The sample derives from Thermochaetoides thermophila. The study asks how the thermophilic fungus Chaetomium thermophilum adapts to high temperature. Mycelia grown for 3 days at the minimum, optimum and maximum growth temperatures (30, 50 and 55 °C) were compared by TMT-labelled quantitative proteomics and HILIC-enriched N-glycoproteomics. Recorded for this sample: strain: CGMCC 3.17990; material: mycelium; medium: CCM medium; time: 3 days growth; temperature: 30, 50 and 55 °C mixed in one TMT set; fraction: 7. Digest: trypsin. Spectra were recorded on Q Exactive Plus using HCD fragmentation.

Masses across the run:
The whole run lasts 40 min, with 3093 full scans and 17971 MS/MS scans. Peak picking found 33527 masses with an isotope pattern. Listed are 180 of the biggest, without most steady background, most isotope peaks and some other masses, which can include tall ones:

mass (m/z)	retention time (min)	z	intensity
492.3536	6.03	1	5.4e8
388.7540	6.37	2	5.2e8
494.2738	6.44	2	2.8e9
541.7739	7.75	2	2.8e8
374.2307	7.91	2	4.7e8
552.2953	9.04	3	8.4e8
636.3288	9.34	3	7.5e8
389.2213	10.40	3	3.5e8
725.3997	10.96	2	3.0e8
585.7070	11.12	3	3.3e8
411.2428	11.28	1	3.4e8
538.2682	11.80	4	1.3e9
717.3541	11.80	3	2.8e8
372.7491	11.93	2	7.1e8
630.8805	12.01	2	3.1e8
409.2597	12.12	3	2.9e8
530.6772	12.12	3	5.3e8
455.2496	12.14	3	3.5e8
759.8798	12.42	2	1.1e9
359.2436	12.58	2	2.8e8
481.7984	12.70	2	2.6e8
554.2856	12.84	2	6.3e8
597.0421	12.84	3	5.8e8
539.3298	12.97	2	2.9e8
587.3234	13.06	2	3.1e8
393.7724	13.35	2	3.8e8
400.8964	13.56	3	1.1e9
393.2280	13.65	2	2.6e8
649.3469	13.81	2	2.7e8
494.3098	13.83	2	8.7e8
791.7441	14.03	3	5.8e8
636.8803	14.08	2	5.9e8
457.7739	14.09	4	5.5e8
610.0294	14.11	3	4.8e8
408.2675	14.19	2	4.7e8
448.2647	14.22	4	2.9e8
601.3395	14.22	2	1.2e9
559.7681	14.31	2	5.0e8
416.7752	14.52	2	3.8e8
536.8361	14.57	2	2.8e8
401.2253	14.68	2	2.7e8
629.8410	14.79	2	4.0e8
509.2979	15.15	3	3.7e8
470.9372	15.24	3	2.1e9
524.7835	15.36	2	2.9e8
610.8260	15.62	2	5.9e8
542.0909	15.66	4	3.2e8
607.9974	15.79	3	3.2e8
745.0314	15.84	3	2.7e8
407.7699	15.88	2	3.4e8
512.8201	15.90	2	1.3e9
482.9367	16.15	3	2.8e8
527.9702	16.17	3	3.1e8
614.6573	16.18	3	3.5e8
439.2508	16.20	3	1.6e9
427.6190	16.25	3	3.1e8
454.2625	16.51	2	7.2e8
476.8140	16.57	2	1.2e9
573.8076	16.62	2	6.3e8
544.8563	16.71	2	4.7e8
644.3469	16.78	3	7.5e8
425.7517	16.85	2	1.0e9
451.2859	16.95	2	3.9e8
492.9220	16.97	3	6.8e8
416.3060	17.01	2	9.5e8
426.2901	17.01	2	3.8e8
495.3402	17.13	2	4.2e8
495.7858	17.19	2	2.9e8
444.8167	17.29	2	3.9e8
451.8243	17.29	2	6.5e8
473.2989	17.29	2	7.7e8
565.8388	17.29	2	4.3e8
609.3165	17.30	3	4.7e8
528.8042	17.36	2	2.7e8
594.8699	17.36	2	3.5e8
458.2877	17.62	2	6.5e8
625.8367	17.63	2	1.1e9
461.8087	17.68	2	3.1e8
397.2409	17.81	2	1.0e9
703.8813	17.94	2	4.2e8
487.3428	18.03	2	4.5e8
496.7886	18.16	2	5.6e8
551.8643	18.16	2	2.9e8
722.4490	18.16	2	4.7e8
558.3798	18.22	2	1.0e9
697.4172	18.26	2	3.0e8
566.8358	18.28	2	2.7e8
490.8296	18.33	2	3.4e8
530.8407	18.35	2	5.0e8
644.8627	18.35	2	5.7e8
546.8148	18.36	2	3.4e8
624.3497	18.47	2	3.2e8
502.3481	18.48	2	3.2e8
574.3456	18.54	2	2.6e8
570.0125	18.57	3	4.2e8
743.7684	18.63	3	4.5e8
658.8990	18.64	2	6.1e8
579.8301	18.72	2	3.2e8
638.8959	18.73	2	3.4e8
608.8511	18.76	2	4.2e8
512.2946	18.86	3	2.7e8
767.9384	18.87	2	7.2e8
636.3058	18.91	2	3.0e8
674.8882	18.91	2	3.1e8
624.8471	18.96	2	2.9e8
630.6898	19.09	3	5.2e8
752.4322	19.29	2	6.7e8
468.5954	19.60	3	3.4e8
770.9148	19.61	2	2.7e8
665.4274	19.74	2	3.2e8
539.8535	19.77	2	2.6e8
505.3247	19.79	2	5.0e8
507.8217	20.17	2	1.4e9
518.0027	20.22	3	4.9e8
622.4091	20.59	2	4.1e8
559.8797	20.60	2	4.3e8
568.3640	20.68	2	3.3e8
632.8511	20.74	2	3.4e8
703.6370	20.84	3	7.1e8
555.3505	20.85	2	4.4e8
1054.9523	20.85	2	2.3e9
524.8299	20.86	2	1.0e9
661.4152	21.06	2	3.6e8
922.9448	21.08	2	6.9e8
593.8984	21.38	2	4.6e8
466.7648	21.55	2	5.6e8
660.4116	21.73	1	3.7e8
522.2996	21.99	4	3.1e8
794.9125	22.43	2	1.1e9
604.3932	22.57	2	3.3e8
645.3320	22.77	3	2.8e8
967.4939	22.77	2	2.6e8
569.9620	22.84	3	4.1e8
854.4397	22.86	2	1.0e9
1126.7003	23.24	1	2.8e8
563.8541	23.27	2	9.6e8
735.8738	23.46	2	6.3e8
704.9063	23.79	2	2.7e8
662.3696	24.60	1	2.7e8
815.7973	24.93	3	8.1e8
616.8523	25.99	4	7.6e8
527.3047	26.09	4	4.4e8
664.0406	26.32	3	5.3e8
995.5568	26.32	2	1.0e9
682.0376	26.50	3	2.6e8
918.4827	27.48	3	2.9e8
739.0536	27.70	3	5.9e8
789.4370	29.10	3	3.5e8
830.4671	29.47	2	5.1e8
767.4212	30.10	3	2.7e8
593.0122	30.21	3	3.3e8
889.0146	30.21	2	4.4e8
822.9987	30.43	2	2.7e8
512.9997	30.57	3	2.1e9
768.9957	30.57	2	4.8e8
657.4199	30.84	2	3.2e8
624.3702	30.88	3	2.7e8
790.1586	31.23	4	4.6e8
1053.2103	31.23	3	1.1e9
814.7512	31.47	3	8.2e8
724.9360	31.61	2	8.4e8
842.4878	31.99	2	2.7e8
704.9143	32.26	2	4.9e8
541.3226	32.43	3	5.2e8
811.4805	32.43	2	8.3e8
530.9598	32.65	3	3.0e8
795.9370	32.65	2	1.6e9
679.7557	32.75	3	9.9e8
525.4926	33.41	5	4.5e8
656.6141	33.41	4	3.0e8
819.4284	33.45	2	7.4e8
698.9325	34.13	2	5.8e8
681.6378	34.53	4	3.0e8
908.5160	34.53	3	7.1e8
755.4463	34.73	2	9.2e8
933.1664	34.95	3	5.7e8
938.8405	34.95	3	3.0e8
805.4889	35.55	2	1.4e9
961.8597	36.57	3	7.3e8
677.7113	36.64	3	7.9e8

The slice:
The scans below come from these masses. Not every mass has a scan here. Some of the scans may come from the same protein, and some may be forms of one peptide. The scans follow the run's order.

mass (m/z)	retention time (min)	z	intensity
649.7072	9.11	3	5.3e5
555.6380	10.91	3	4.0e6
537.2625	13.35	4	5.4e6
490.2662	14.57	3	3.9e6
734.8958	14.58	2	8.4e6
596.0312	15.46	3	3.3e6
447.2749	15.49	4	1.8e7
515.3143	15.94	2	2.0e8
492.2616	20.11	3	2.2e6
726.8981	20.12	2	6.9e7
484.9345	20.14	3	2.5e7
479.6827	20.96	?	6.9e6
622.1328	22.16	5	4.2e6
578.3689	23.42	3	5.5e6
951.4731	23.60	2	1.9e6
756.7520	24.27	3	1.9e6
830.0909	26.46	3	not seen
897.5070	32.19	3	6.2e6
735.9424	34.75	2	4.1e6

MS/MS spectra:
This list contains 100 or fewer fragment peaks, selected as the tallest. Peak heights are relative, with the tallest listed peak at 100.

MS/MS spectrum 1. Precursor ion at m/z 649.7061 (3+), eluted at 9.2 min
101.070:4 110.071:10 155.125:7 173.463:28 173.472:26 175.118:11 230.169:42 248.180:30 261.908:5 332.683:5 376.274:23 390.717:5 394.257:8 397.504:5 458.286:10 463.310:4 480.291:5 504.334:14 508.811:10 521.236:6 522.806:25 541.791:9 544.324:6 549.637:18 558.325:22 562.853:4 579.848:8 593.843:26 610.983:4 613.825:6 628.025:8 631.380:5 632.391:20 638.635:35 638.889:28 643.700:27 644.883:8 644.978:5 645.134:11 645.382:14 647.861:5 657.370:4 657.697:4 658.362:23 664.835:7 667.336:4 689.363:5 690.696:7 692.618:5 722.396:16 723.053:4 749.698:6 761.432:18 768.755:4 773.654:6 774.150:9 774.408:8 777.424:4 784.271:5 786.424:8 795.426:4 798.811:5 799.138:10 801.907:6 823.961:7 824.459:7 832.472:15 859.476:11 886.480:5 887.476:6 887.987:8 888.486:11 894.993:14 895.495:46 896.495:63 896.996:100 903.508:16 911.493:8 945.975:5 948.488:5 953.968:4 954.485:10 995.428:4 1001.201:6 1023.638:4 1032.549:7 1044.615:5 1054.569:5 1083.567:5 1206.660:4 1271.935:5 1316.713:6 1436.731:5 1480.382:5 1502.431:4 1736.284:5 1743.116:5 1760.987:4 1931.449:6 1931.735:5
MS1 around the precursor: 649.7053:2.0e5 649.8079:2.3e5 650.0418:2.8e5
Plausible peptides:
  [TMT6plex]-AK[TMT6plex]EQEAAEQQK[TMT6plex]: very strong
Peak identities:
| m/z | ion |
|---|---|
| 101.07 | imm(Q) |
| 230.17 | cleaved tag |
| 376.27 | y1 |
| 394.26 | b3(2+) |
| 458.29 | b4(2+) |
| 504.33 | y2 |
| 522.81 | b5(2+) |
| 549.64 | y10(3+) |
| 558.33 | b6(2+) |
| 593.84 | b7(2+) |
| 632.39 | y3 |
| 643.70 | p-H2O(3+) |
| 658.36 | b8(2+) |
| 722.40 | b9(2+) |
| 761.43 | y4 |
| 777.42 | b10-H2O(2+) |
| 786.42 | b10(2+) |
| 823.96 | y10(2+) |
| 824.46 | y10(2+)+i |
| 832.47 | y5 |
| 886.48 | y6-NH3 |
| 887.48 | y6-NH3+i |
| 903.51 | y6 |
| 1032.55 | y7 |
| 1044.62 | b5 |

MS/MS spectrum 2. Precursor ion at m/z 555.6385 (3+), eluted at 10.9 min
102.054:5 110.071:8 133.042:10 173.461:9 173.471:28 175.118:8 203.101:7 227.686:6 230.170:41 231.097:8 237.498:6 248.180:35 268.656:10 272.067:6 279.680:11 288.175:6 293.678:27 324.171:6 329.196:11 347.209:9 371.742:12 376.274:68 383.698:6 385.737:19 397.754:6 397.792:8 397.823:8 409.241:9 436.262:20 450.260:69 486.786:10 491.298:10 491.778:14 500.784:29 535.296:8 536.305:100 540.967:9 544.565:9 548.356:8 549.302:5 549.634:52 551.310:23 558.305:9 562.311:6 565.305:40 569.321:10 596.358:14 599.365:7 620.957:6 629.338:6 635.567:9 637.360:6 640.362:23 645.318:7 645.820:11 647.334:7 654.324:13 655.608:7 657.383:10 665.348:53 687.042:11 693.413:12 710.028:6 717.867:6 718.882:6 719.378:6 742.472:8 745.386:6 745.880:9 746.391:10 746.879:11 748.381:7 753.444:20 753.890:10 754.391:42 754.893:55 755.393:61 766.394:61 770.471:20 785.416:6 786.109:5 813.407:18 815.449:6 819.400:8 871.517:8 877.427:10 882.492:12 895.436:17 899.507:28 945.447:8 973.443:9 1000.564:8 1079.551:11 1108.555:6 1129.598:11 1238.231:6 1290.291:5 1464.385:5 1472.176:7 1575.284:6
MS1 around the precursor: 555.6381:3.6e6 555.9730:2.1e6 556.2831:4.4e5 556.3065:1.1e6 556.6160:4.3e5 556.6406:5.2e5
Plausible peptides:
  [TMT6plex]-RAEALETEC[Carbamidomethyl]K[TMT6plex]: very strong
Peak identities:
| m/z | ion |
|---|---|
| 102.05 | imm(E) |
| 133.04 | imm(C(cam)) |
| 203.10 | internal-ET-CO |
| 230.17 | cleaved tag |
| 231.10 | internal-ET |
| 268.66 | y2(2+) |
| 293.68 | b3(2+) |
| 324.17 | y3-H2O(2+) |
| 329.20 | b4(2+) |
| 376.27 | y1 |
| 383.70 | y4(2+) |
| 385.74 | b5(2+) |
| 450.26 | b6(2+) |
| 491.78 | b7-H2O(2+) |
| 500.78 | b7(2+) |
| 536.31 | y2 |
| 549.63 | p-H2O(3+) |
| 565.31 | b8(2+) |
| 569.32 | b3-NH3 |
| 640.36 | b4-NH3 |
| 645.32 | b9(2+) |
| 645.82 | b9(2+)+i |
| 647.33 | y3-H2O |
| 657.38 | b4 |
| 665.35 | y3 |
| 742.47 | a5 |
| 748.38 | y4-H2O |
| 753.44 | b5-NH3 |
| 766.39 | y4 |
| 770.47 | b5 |
| 871.52 | a6 |
| 877.43 | y5-H2O |
| 882.49 | b6-NH3 |
| 895.44 | y5 |
| 899.51 | b6 |
| 1000.56 | b7 |
| 1079.55 | y7 |
| 1129.60 | b8 |

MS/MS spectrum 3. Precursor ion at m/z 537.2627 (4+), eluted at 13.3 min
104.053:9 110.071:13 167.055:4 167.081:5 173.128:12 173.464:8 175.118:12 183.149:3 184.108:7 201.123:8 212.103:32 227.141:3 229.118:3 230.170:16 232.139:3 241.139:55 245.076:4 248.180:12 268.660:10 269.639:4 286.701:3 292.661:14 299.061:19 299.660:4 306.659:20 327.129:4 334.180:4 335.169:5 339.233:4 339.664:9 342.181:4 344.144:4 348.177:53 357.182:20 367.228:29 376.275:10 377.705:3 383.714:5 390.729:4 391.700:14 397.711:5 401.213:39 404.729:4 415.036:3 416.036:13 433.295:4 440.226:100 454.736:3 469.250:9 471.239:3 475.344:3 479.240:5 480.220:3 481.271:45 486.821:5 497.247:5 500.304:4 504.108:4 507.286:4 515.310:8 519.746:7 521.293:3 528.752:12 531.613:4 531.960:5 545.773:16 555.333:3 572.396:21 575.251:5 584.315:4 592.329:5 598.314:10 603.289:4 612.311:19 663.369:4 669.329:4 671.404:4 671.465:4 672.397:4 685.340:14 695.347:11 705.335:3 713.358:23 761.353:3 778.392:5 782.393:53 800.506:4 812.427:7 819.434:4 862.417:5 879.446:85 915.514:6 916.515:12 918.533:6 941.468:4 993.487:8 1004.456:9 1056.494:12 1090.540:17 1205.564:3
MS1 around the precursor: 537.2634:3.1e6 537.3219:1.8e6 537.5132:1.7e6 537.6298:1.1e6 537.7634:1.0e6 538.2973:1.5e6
Plausible peptides:
  [TMT6plex]-HNMTVEDPNPPFHPER: very strong
Peak identities:
| m/z | ion |
|---|---|
| 104.05 | imm(M) |
| 110.07 | imm(H) |
| 173.13 | internal-TV-CO |
| 175.12 | y1 |
| 184.11 | internal-PN-CO |
| 201.12 | internal-TV |
| 212.10 | internal-PN |
| 229.12 | y5(3+) |
| 230.17 | cleaved tag |
| 241.14 | b2(2+) |
| 245.08 | internal-ED |
| 269.64 | y4(2+) |
| 306.66 | b3(2+) |
| 327.13 | internal-DPN |
| 339.23 | a1 |
| 342.18 | internal-PPF |
| 344.14 | internal-VED |
| 348.18 | b4-H2O(2+) |
| 357.18 | b4(2+) |
| 367.23 | b1 |
| 391.70 | y6(2+) |
| 397.71 | b5-H2O(2+) |
| 401.21 | y3 |
| 440.23 | y7(2+) |
| 471.24 | b6(2+) |
| 479.24 | internal-PPFH |
| 481.27 | b2 |
| 497.25 | y8(2+) |
| 519.75 | b7-H2O(2+) |
| 528.75 | b7(2+) |
| 545.77 | y9(2+) |
| 584.32 | a3 |
| 603.29 | y10(2+) |
| 612.31 | b3 |
| 685.34 | y5 |
| 695.35 | b4-H2O |
| 705.34 | internal-PPFHPE |
| 713.36 | b4 |
| 782.39 | y6 |
| 812.43 | b5 |
| 862.42 | y7-NH3 |
| 879.45 | y7 |
| 941.47 | b6 |
| 993.49 | y8 |
| 1056.49 | b7 |
| 1090.54 | y9 |
| 1205.56 | y10 |

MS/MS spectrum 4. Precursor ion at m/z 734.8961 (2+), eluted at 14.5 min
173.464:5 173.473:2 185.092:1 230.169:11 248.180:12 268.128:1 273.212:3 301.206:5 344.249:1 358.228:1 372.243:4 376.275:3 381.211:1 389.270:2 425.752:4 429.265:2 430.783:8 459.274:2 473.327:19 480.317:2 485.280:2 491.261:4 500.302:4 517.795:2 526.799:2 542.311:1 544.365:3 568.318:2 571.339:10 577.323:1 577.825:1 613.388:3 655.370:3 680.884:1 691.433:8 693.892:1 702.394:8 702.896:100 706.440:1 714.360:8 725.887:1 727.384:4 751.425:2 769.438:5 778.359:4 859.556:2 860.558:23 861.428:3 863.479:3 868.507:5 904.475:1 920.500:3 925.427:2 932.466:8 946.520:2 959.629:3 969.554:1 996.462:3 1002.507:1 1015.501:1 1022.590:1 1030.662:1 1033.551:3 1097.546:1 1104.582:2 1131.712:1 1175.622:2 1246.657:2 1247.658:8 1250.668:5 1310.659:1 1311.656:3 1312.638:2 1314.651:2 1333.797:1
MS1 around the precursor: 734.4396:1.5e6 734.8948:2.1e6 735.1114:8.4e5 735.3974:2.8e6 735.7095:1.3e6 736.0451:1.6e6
Plausible peptides:
  [TMT6plex]-AASM[Oxidation]GDFAPK[TMT6plex]: very strong
Peak identities:
| m/z | ion |
|---|---|
| 230.17 | cleaved tag |
| 273.21 | a1 |
| 301.21 | b1 |
| 344.25 | a2 |
| 372.24 | b2 |
| 376.28 | y1 |
| 459.27 | b3 |
| 473.33 | y2 |
| 542.31 | b4-CH4SO |
| 544.37 | y3 |
| 691.43 | y4 |
| 702.90 | p-CH4SO(2+) |
| 714.36 | b6-CH4SO |
| 725.89 | p-H2O(2+) |
| 778.36 | b6 |
| 861.43 | b7-CH4SO |
| 863.48 | y6 |
| 925.43 | b7 |
| 932.47 | b8-CH4SO |
| 946.52 | y7-CH4SO |
| 996.46 | b8 |
| 1033.55 | y8-CH4SO |
| 1097.55 | y8 |
| 1104.58 | y9-CH4SO |

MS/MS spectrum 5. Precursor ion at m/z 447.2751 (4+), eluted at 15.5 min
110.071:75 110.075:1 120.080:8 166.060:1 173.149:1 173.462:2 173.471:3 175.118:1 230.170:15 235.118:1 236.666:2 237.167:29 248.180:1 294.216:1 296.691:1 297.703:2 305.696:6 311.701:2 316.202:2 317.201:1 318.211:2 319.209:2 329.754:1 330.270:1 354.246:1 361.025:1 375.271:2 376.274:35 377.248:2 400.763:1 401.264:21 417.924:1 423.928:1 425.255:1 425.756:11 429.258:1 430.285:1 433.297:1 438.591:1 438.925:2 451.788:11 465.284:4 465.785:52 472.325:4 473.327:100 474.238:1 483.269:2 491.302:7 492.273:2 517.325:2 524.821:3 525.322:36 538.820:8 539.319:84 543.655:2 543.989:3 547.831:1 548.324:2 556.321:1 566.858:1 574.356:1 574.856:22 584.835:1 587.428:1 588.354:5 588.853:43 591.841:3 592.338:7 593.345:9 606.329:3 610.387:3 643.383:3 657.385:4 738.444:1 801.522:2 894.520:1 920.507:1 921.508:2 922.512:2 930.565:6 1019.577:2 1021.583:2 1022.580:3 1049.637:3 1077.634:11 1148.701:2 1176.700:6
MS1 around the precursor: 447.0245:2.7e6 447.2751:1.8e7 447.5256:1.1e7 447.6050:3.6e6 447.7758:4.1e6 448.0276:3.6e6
Plausible peptides:
  [TMT6plex]-K[TMT6plex]VDEFVHPK[TMT6plex]: very strong
Peak identities:
| m/z | ion |
|---|---|
| 110.07 | imm(H) |
| 120.08 | imm(F) |
| 230.17 | cleaved tag |
| 235.12 | internal-HP |
| 237.17 | y2(2+) |
| 294.22 | b1(2+) |
| 305.70 | y3(2+) |
| 376.27 | y1 |
| 401.26 | b3(2+) |
| 438.59 | b7(3+) |
| 438.93 | b7(3+)+i |
| 465.79 | b4(2+) |
| 473.33 | y2 |
| 539.32 | b5(2+) |
| 587.43 | b1 |
| 588.85 | b6(2+) |
| 610.39 | y3 |
| 657.39 | b7(2+) |
| 801.52 | b3 |
| 930.57 | b4 |
| 1049.64 | a5 |
| 1077.63 | b5 |
| 1148.70 | a6 |
| 1176.70 | b6 |

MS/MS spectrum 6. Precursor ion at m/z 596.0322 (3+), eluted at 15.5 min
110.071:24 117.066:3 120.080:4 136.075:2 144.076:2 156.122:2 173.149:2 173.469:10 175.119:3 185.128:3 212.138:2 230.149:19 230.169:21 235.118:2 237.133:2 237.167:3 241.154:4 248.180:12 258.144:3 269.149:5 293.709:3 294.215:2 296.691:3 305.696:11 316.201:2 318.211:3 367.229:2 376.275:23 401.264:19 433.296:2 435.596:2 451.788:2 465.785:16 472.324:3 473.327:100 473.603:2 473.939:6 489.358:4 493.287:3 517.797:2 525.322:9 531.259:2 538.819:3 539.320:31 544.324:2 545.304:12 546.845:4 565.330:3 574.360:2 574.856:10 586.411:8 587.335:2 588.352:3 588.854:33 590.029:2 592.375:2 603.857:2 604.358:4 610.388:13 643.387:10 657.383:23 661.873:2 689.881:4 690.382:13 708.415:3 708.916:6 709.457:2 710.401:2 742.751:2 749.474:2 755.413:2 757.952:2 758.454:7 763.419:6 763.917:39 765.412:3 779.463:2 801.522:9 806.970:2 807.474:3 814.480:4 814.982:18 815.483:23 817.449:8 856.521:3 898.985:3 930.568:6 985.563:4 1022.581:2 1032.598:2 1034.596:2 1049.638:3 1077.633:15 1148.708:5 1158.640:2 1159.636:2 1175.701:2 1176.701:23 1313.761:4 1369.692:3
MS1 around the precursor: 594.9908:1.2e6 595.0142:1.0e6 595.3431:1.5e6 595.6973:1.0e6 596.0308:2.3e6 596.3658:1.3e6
Same neutral mass as scan 5, in a different charge state and at about the same time. Shared peaks include scan 5's b6, b6(2+), b7(2+), y1, y2, y2(2+), y3 and y3(2+).
Plausible peptides:
  [TMT6plex]-K[TMT6plex]VDEFVHPK[TMT6plex]: very strong
Peak identities:
| m/z | ion |
|---|---|
| 110.07 | imm(H) |
| 120.08 | imm(F) |
| 230.17 | cleaved tag |
| 235.12 | internal-HP |
| 237.13 | internal-VH |
| 237.17 | y2(2+) |
| 294.22 | b1(2+) |
| 305.70 | y3(2+) |
| 376.28 | y1 |
| 401.26 | b3(2+) |
| 465.79 | b4(2+) |
| 473.33 | y2 |
| 493.29 | y6(2+) |
| 539.32 | b5(2+) |
| 588.85 | b6(2+) |
| 590.03 | p-H2O(3+) |
| 592.38 | y3-H2O |
| 610.39 | y3 |
| 657.38 | b7(2+) |
| 709.46 | y4 |
| 801.52 | b3 |
| 856.52 | y5 |
| 930.57 | b4 |
| 985.56 | y6 |
| 1049.64 | a5 |
| 1077.63 | b5 |
| 1148.71 | a6 |
| 1176.70 | b6 |
| 1313.76 | b7 |

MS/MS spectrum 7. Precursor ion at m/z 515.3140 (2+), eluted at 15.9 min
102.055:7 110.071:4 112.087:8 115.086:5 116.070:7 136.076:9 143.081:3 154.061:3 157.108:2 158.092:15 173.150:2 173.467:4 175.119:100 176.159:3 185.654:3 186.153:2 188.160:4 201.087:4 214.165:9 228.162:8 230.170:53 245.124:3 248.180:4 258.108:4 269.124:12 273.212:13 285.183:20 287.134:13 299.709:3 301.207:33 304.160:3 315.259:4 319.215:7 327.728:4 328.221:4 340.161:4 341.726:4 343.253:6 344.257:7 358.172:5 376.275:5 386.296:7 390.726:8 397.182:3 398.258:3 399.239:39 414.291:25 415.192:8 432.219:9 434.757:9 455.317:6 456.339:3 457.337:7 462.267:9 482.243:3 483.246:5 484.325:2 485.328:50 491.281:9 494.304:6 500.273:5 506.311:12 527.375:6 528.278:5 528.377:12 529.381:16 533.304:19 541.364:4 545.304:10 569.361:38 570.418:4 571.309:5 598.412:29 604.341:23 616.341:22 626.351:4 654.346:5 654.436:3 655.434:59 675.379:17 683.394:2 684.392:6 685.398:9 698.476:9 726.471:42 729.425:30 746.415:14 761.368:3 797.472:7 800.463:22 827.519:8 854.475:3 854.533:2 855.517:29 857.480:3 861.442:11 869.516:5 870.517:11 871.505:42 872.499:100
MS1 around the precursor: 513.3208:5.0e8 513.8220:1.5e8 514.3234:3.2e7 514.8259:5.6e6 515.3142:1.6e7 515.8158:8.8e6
Plausible peptides:
  [TMT6plex]-ALALGAER: very strong
Peak identities:
| m/z | ion |
|---|---|
| 102.06 | imm(E) |
| 112.09 | imm(R-NH3) |
| 157.11 | y1-H2O |
| 158.09 | y1-NH3 |
| 175.12 | y1 |
| 201.09 | internal-AE |
| 230.17 | cleaved tag |
| 258.11 | internal-GAE |
| 273.21 | a1 |
| 287.13 | y2-NH3 |
| 301.21 | b1 |
| 304.16 | y2 |
| 358.17 | y3-NH3 |
| 386.30 | a2 |
| 414.29 | b2 |
| 415.19 | y4-NH3 |
| 432.22 | y4 |
| 457.34 | a3 |
| 485.33 | b3 |
| 506.31 | p-H2O(2+) |
| 528.28 | y5-NH3 |
| 545.30 | y5 |
| 570.42 | a4 |
| 598.41 | b4 |
| 616.34 | y6 |
| 655.43 | b5 |
| 698.48 | a6 |
| 726.47 | b6 |
| 729.43 | y7 |
| 827.52 | a7 |
| 855.52 | b7 |

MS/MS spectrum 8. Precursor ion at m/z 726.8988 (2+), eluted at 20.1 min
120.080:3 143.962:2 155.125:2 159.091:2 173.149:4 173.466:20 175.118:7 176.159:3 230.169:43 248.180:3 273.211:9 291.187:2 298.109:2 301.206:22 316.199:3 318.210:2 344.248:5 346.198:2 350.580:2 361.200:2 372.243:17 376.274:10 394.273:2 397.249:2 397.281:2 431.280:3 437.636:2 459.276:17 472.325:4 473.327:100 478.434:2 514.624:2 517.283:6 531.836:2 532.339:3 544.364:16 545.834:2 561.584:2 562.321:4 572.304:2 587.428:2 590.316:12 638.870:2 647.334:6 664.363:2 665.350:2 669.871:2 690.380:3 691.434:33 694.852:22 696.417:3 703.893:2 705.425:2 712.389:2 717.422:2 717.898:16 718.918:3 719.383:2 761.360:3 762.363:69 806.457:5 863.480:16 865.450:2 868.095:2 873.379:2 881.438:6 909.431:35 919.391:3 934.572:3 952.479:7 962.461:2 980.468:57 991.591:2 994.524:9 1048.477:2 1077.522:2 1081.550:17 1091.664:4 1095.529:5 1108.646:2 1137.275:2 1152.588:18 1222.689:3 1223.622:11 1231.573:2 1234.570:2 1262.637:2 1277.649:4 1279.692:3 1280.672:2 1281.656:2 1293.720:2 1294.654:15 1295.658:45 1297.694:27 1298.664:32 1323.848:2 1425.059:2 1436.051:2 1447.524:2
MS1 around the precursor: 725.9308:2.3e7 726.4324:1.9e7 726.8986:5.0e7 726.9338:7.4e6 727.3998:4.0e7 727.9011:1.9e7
Compared with scan 4, the neutral mass is about 15.99 Da lighter. Shared peaks include that scan's b1, b2, b3, y1, y2, y3, y4 and y6. Shifted by that mass: that scan's b6 to 762.36, b7 to 909.43, b8 to 980.47, y8 to 1081.55.
Plausible peptides:
  [TMT6plex]-AASMGDFAPK[TMT6plex]: very strong
Peak identities:
| m/z | ion |
|---|---|
| 120.08 | imm(F) |
| 230.17 | cleaved tag |
| 273.21 | a1 |
| 301.21 | b1 |
| 344.25 | a2 |
| 372.24 | b2 |
| 376.27 | y1 |
| 431.28 | a3 |
| 459.28 | b3 |
| 473.33 | y2 |
| 544.36 | y3 |
| 562.32 | a4 |
| 572.30 | b4-H2O |
| 590.32 | b4 |
| 647.33 | b5 |
| 691.43 | y4 |
| 717.90 | p-H2O(2+) |
| 762.36 | b6 |
| 806.46 | y5 |
| 863.48 | y6 |
| 881.44 | a7 |
| 909.43 | b7 |
| 952.48 | a8 |
| 962.46 | b8-H2O |
| 980.47 | b8 |
| 994.52 | y7 |
| 1077.52 | b9 |
| 1081.55 | y8 |
| 1152.59 | y9 |

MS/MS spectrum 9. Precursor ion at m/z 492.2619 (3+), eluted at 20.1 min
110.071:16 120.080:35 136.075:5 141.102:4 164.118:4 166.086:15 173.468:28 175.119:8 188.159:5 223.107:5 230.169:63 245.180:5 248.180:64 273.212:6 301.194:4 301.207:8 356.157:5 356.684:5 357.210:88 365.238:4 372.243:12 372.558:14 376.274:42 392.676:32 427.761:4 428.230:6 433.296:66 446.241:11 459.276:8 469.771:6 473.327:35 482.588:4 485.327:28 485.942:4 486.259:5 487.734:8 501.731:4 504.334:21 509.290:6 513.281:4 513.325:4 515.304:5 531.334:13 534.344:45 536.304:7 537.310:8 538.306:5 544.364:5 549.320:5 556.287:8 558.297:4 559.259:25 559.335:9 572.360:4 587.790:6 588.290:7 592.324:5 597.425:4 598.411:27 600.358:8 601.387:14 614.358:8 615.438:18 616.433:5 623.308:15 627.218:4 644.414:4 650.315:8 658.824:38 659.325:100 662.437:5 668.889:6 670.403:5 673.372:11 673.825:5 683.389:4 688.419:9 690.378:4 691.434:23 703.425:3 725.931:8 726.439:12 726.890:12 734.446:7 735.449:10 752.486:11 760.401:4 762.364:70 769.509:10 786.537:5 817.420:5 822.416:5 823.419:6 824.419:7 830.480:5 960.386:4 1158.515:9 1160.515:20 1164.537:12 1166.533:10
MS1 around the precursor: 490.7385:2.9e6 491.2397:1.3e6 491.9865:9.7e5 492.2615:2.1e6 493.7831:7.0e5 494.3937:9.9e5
Plausible peptides:
  [TMT6plex]-AASMGDFAPK[TMT6plex] with a sodium ion in place of a proton (+21.982 Da) (unlocalised): weak
Peak identities:
| m/z | ion |
|---|---|
| 120.08 | imm(F) |
| 230.17 | cleaved tag |
| 273.21 | a1 |
| 301.21 | b1 |
| 372.24 | b2 |
| 376.27 | y1 |
| 459.28 | b3 |
| 473.33 | y2 |
| 486.26 | p-H2O(3+) |
| 544.36 | y3 |
| 587.79 | y9(2+) |
| 588.29 | y9(2+)+i |
| 691.43 | y4 |

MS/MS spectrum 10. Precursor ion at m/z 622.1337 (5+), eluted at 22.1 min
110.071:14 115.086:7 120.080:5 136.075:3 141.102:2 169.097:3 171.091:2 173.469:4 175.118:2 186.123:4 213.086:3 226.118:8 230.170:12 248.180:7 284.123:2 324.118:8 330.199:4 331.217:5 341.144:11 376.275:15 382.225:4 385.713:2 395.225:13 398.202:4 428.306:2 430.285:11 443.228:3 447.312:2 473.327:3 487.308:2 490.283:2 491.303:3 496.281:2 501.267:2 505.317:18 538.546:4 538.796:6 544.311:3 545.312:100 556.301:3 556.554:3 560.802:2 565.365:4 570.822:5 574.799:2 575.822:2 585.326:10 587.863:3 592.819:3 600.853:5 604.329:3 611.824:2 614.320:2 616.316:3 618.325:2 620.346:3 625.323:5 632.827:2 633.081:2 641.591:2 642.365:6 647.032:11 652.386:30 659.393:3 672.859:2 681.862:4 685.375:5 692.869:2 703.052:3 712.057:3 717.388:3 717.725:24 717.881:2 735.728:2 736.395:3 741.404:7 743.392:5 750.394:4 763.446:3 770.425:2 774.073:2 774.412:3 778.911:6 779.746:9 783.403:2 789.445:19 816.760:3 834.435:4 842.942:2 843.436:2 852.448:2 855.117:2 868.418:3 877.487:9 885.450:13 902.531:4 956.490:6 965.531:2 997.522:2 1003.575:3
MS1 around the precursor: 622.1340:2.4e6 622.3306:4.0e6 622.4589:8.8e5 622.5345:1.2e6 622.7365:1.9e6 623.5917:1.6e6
Plausible peptides:
  [TMT6plex]-TVDPQDAPD[Carbamidomethyl]K[TMT6plex]PYNFTIHFEK[TMT6plex]: moderate
Peak identities:
| m/z | ion |
|---|---|
| 110.07 | imm(H) |
| 120.08 | imm(F) |
| 136.08 | imm(Y) |
| 141.10 | internal-AP-CO |
| 169.10 | internal-AP |
| 213.09 | internal-DP |
| 226.12 | internal-PQ |
| 230.17 | cleaved tag |
| 284.12 | internal-DAP |
| 331.22 | b1 |
| 341.14 | internal-DPQ |
| 376.28 | y1 |
| 395.23 | y4(2+) |
| 430.29 | b2 |
| 487.31 | y2-H2O |
| 505.32 | y2 |
| 545.31 | b3 |
| 575.82 | y7(2+) |
| 642.37 | b4 |
| 652.39 | y3 |
| 685.38 | y12(3+) |
| 717.73 | y13(3+) |
| 741.40 | y14(3+) |
| 770.43 | b5 |
| 779.75 | y15(3+) |
| 789.45 | y4 |
| 868.42 | b6-NH3 |
| 885.45 | b6 |
| 902.53 | y5 |
| 956.49 | b7 |
| 1003.58 | y6 |

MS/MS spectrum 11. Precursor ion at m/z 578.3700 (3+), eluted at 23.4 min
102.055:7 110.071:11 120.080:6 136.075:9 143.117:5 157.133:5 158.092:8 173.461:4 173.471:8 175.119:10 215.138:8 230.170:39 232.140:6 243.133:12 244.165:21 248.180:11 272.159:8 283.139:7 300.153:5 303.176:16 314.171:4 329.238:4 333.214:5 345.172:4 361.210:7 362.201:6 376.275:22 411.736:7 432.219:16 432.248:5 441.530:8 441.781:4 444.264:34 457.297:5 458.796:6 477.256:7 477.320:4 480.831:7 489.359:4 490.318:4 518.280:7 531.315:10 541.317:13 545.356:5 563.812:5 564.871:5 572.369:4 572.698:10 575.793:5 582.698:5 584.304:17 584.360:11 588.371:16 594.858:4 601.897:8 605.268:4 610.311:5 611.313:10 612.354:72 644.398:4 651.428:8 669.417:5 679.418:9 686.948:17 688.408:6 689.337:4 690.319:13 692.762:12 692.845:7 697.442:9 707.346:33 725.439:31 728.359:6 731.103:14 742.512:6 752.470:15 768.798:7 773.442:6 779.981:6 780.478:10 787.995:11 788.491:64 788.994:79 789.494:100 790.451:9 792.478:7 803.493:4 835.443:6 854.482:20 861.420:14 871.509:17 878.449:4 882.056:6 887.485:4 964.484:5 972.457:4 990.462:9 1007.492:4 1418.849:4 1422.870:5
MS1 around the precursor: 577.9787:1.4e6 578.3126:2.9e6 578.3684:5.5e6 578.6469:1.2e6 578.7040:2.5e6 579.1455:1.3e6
Plausible peptides:
  [TMT6plex]-MAVIENLK[TMT6plex]K[TMT6plex]: strong
Peak identities:
| m/z | ion |
|---|---|
| 102.06 | imm(E) |
| 230.17 | cleaved tag |
| 333.21 | a1 |
| 361.21 | b1 |
| 376.28 | y1 |
| 432.25 | b2 |
| 480.83 | y4(2+) |
| 531.32 | b3 |
| 545.36 | y5(2+) |
| 572.37 | p-H2O(3+) |
| 572.70 | p-NH3(3+) |
| 601.90 | y6(2+) |
| 644.40 | b4 |
| 651.43 | y7(2+) |
| 679.42 | b8(2+) |
| 686.95 | y8(2+) |
| 773.44 | b5 |
| 887.49 | b6 |

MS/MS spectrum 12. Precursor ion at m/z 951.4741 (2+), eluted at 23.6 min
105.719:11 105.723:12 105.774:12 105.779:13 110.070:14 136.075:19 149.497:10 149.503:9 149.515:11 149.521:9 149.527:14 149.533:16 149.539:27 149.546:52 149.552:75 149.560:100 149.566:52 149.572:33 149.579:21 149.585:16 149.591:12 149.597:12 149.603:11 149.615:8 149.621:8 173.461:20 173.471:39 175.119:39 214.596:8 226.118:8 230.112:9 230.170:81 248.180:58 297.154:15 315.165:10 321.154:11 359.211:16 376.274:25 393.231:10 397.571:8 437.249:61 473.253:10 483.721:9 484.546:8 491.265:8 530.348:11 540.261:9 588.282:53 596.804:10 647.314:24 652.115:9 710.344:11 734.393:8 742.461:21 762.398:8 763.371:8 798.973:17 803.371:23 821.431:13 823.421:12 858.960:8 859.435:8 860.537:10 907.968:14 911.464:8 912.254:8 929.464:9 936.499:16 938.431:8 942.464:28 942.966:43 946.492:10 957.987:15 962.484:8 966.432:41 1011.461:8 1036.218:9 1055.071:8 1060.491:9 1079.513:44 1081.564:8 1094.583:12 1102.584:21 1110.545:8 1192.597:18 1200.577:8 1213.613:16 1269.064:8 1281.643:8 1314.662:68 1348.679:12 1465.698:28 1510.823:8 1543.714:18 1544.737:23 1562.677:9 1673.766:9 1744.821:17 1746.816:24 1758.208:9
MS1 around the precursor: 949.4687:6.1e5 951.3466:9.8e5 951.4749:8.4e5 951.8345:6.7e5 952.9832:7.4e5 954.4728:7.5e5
Plausible peptides:
  [TMT6plex]-ENDTGGYLISADVYR: very strong
Peak identities:
| m/z | ion |
|---|---|
| 136.08 | imm(Y) |
| 175.12 | y1 |
| 230.17 | cleaved tag |
| 321.15 | y2-NH3 |
| 359.21 | b1 |
| 437.25 | y3 |
| 473.25 | b2 |
| 588.28 | b3 |
| 710.34 | y6 |
| 763.37 | y14-H2O(2+) |
| 803.37 | b6 |
| 823.42 | y7 |
| 938.43 | a7 |
| 942.46 | p-H2O(2+) |
| 942.97 | p-NH3(2+) |
| 966.43 | b7 |
| 1079.51 | b8 |
| 1081.56 | y9-H2O |
| 1192.60 | b9 |
| 1213.61 | y11 |
| 1314.66 | y12 |
| 1465.70 | b12 |

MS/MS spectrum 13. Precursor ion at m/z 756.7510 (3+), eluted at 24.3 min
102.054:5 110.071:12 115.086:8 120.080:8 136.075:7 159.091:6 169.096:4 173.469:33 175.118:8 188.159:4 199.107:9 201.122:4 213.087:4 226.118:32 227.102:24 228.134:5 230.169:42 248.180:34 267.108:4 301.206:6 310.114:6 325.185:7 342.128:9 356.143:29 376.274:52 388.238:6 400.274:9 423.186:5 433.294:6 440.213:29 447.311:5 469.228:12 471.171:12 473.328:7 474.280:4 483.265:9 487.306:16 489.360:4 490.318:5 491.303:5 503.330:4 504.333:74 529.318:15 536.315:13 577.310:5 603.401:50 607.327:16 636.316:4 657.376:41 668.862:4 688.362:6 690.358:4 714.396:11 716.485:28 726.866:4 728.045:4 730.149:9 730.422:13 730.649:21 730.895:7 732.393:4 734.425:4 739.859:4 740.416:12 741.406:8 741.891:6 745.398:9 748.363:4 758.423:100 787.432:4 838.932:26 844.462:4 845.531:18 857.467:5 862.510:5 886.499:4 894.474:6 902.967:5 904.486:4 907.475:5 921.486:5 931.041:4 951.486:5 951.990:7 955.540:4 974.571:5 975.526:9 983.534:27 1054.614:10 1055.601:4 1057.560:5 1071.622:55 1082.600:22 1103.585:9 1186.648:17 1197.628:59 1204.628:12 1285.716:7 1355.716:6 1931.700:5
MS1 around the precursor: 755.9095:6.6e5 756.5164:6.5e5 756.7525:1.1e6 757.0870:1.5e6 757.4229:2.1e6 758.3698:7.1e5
Plausible peptides:
  [TMT6plex]-AVEQTPQVDPEELVQK[TMT6plex]: very strong
Peak identities:
| m/z | ion |
|---|---|
| 102.05 | imm(E) |
| 199.11 | internal-TP |
| 213.09 | internal-DP |
| 226.12 | internal-PQ |
| 227.10 | internal-PE |
| 228.13 | internal-QV |
| 230.17 | cleaved tag |
| 301.21 | b1 |
| 325.19 | internal-PQV |
| 342.13 | internal-DPE |
| 356.14 | internal-PEE |
| 376.27 | y1 |
| 400.27 | b2 |
| 440.21 | internal-PQVD |
| 469.23 | internal-PEEL |
| 471.17 | internal-DPEE |
| 487.31 | y2-NH3 |
| 504.33 | y2 |
| 529.32 | b3 |
| 536.32 | y7(2+) |
| 603.40 | y3 |
| 657.38 | b4 |
| 716.49 | y4 |
| 740.42 | b5-H2O |
| 758.42 | b5 |
| 845.53 | y5 |
| 955.54 | a7 |
| 974.57 | y6 |
| 975.53 | y15-H2O(2+) |
| 983.53 | b7 |
| 1071.62 | y7 |
| 1082.60 | b8 |
| 1186.65 | y8 |
| 1197.63 | b9 |
| 1285.72 | y9 |

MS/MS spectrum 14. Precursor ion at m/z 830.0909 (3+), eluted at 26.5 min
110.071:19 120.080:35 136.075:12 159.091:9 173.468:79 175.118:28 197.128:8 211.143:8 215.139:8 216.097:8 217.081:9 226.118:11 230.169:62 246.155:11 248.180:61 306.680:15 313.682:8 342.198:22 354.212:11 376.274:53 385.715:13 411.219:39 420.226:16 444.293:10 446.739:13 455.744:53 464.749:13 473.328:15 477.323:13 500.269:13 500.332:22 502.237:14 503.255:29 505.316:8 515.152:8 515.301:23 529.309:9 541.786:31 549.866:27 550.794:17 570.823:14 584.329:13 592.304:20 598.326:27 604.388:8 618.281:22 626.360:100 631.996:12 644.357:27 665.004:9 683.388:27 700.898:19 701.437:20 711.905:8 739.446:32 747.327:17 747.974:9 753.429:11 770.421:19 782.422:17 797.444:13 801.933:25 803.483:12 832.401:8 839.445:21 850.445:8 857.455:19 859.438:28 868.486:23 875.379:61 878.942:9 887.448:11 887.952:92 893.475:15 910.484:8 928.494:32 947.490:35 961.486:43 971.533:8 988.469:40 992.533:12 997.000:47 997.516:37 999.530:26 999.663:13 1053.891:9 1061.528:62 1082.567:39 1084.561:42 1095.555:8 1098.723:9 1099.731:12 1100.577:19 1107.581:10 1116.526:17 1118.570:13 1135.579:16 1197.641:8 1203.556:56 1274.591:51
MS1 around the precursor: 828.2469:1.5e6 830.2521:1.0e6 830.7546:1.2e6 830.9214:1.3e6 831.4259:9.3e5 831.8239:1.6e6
Plausible peptides:
  [TMT6plex]-DIGPASSAATLASQIQEDQEAR at M+1: very strong
Peak identities:
| m/z | ion |
|---|---|
| 175.12 | y1 |
| 226.12 | internal-GPA |
| 230.17 | cleaved tag |
| 246.16 | y2 |
| 503.26 | y4 |
| 515.30 | b3 |
| 618.28 | y5 |
| 683.39 | b5 |
| 747.33 | y6 |
| 770.42 | b6 |
| 839.45 | b7-H2O |
| 857.46 | b7 |
| 875.38 | y7 |
| 910.48 | b8-H2O |
| 928.49 | b8 |
| 971.53 | a9 |
| 988.47 | y8 |
| 999.53 | b9 |
| 1082.57 | b10-H2O |
| 1100.58 | b10 |
| 1116.53 | y9 |
| 1203.56 | y10 |
| 1274.59 | y11 |

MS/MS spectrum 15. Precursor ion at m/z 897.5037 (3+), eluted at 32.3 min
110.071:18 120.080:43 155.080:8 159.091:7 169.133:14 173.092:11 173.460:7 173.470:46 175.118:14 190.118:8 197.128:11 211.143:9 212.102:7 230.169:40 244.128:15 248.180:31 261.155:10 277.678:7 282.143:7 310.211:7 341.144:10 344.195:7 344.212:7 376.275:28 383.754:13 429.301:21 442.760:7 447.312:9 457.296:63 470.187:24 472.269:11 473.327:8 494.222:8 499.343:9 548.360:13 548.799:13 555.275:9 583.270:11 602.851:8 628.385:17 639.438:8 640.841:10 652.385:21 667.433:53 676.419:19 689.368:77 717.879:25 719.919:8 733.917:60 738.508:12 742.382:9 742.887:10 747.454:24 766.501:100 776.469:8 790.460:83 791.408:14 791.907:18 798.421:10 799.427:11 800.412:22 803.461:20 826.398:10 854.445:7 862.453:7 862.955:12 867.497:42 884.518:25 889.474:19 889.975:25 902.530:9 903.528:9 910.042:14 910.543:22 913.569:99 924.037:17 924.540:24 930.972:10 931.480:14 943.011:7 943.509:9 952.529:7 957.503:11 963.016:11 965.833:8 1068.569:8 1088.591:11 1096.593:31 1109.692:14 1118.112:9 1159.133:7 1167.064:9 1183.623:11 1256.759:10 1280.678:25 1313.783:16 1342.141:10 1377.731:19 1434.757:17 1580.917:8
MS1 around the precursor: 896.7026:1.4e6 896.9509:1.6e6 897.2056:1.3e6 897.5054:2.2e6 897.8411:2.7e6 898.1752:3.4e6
Plausible peptides:
  [TMT6plex]-GGIPLVFPVFGPPSPDHAQTAK[TMT6plex]: very strong
Peak identities:
| m/z | ion |
|---|---|
| 110.07 | imm(H) |
| 120.08 | imm(F) |
| 155.08 | internal-GP |
| 169.13 | internal-PV-CO |
| 173.09 | internal-TA |
| 197.13 | internal-PV |
| 211.14 | internal-IP |
| 230.17 | cleaved tag |
| 282.14 | internal-PPS |
| 310.21 | internal-PLV |
| 344.20 | internal-VFP |
| 344.21 | b2 |
| 376.28 | y1 |
| 429.30 | a3 |
| 442.76 | y6(2+) |
| 447.31 | y2 |
| 457.30 | b3 |
| 494.22 | internal-PPSPD |
| 548.36 | y3 |
| 548.80 | y8(2+) |
| 639.44 | a5 |
| 640.84 | y10(2+) |
| 667.43 | b5 |
| 676.42 | y4 |
| 689.37 | y11(2+) |
| 717.88 | y12(2+) |
| 738.51 | a6 |
| 747.45 | y5 |
| 766.50 | b6 |
| 791.41 | y13(2+) |
| 791.91 | y13(2+)+i |
| 884.52 | y6 |
| 889.47 | y15(2+) |
| 889.98 | y15(2+)+i |
| 913.57 | b7 |
| 963.02 | y16(2+) |
| 1096.59 | y8 |
| 1109.69 | b9 |
| 1183.62 | y9 |
| 1256.76 | b10 |
| 1280.68 | y10 |
| 1313.78 | b11 |
| 1377.73 | y11 |
| 1434.76 | y12 |

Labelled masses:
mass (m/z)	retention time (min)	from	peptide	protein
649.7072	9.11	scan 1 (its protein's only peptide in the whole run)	[TMT6plex]-AK[TMT6plex]EQEAAEQQK[TMT6plex]	Transglutaminase-like domain-containing protein (G0S3Q2) (rests on one peptide)
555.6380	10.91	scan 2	[TMT6plex]-RAEALETEC[Carbamidomethyl]K[TMT6plex]	Putative kinesin family protein (G0RZW3)
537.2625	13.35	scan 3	[TMT6plex]-HNMTVEDPNPPFHPER	Argininosuccinate synthase (G0S254)
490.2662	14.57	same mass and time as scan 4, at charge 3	[TMT6plex]-AASM[Oxidation]GDFAPK[TMT6plex]	Glucose-6-phosphate 1-epimerase (G0SCY8)
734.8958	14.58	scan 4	[TMT6plex]-AASM[Oxidation]GDFAPK[TMT6plex]	Glucose-6-phosphate 1-epimerase (G0SCY8)
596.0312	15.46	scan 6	[TMT6plex]-K[TMT6plex]VDEFVHPK[TMT6plex]	Argininosuccinate synthase (G0S254)
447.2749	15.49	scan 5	[TMT6plex]-K[TMT6plex]VDEFVHPK[TMT6plex]	Argininosuccinate synthase (G0S254)
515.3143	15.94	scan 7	[TMT6plex]-ALALGAER	Argininosuccinate synthase (G0S254)
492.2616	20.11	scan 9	[TMT6plex]-AASMGDFAPK[TMT6plex], carrying a sodium ion in place of a proton (+21.982 Da) at an undetermined site (only a guess)	Glucose-6-phosphate 1-epimerase (G0SCY8), if the peptide is right
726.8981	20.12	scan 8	[TMT6plex]-AASMGDFAPK[TMT6plex]	Glucose-6-phosphate 1-epimerase (G0SCY8)
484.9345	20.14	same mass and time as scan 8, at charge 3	[TMT6plex]-AASMGDFAPK[TMT6plex]	Glucose-6-phosphate 1-epimerase (G0SCY8)
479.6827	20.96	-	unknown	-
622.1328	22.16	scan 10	[TMT6plex]-TVDPQDAPD[Carbamidomethyl]K[TMT6plex]PYNFTIHFEK[TMT6plex] (uncertain)	Argininosuccinate synthase (G0S254), if the peptide is right
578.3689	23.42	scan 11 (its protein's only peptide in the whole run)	[TMT6plex]-MAVIENLK[TMT6plex]K[TMT6plex]	histone deacetylase (G0SC17) (rests on one peptide)
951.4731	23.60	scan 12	[TMT6plex]-ENDTGGYLISADVYR	Argininosuccinate synthase (G0S254)
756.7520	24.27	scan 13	[TMT6plex]-AVEQTPQVDPEELVQK[TMT6plex]	Putative kinesin family protein (G0RZW3)
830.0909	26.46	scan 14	[TMT6plex]-DIGPASSAATLASQIQEDQEAR at M+1	Putative kinesin family protein (G0RZW3)
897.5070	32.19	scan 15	[TMT6plex]-GGIPLVFPVFGPPSPDHAQTAK[TMT6plex]	Glucose-6-phosphate 1-epimerase (G0SCY8)
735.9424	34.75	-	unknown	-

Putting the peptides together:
- Scans 2, 13 and 14: 3 peptides of Putative kinesin family protein (CTHT_0004430, G0RZW3, Chaetomium thermophilum). These scans cover residues 1336-1351, 1720-1741 and 1783-1792 of its 1851 residues.
- Scans 3, 5, 6, 7 and 12: 4 peptides of Argininosuccinate synthase (CTHT_0016030, G0S254, Chaetomium thermophilum). These scans cover residues 76-83, 661-675, 720-735 and 929-937 of its 981 residues. Scan 10 may belong here too.
- Scans 4, 8 and 15: 2 peptides of Glucose-6-phosphate 1-epimerase (CTHT_0058850, G0SCY8, Chaetomium thermophilum). These scans cover residues 80-101 and 275-284 of its 335 residues. Scan 9 may belong here too.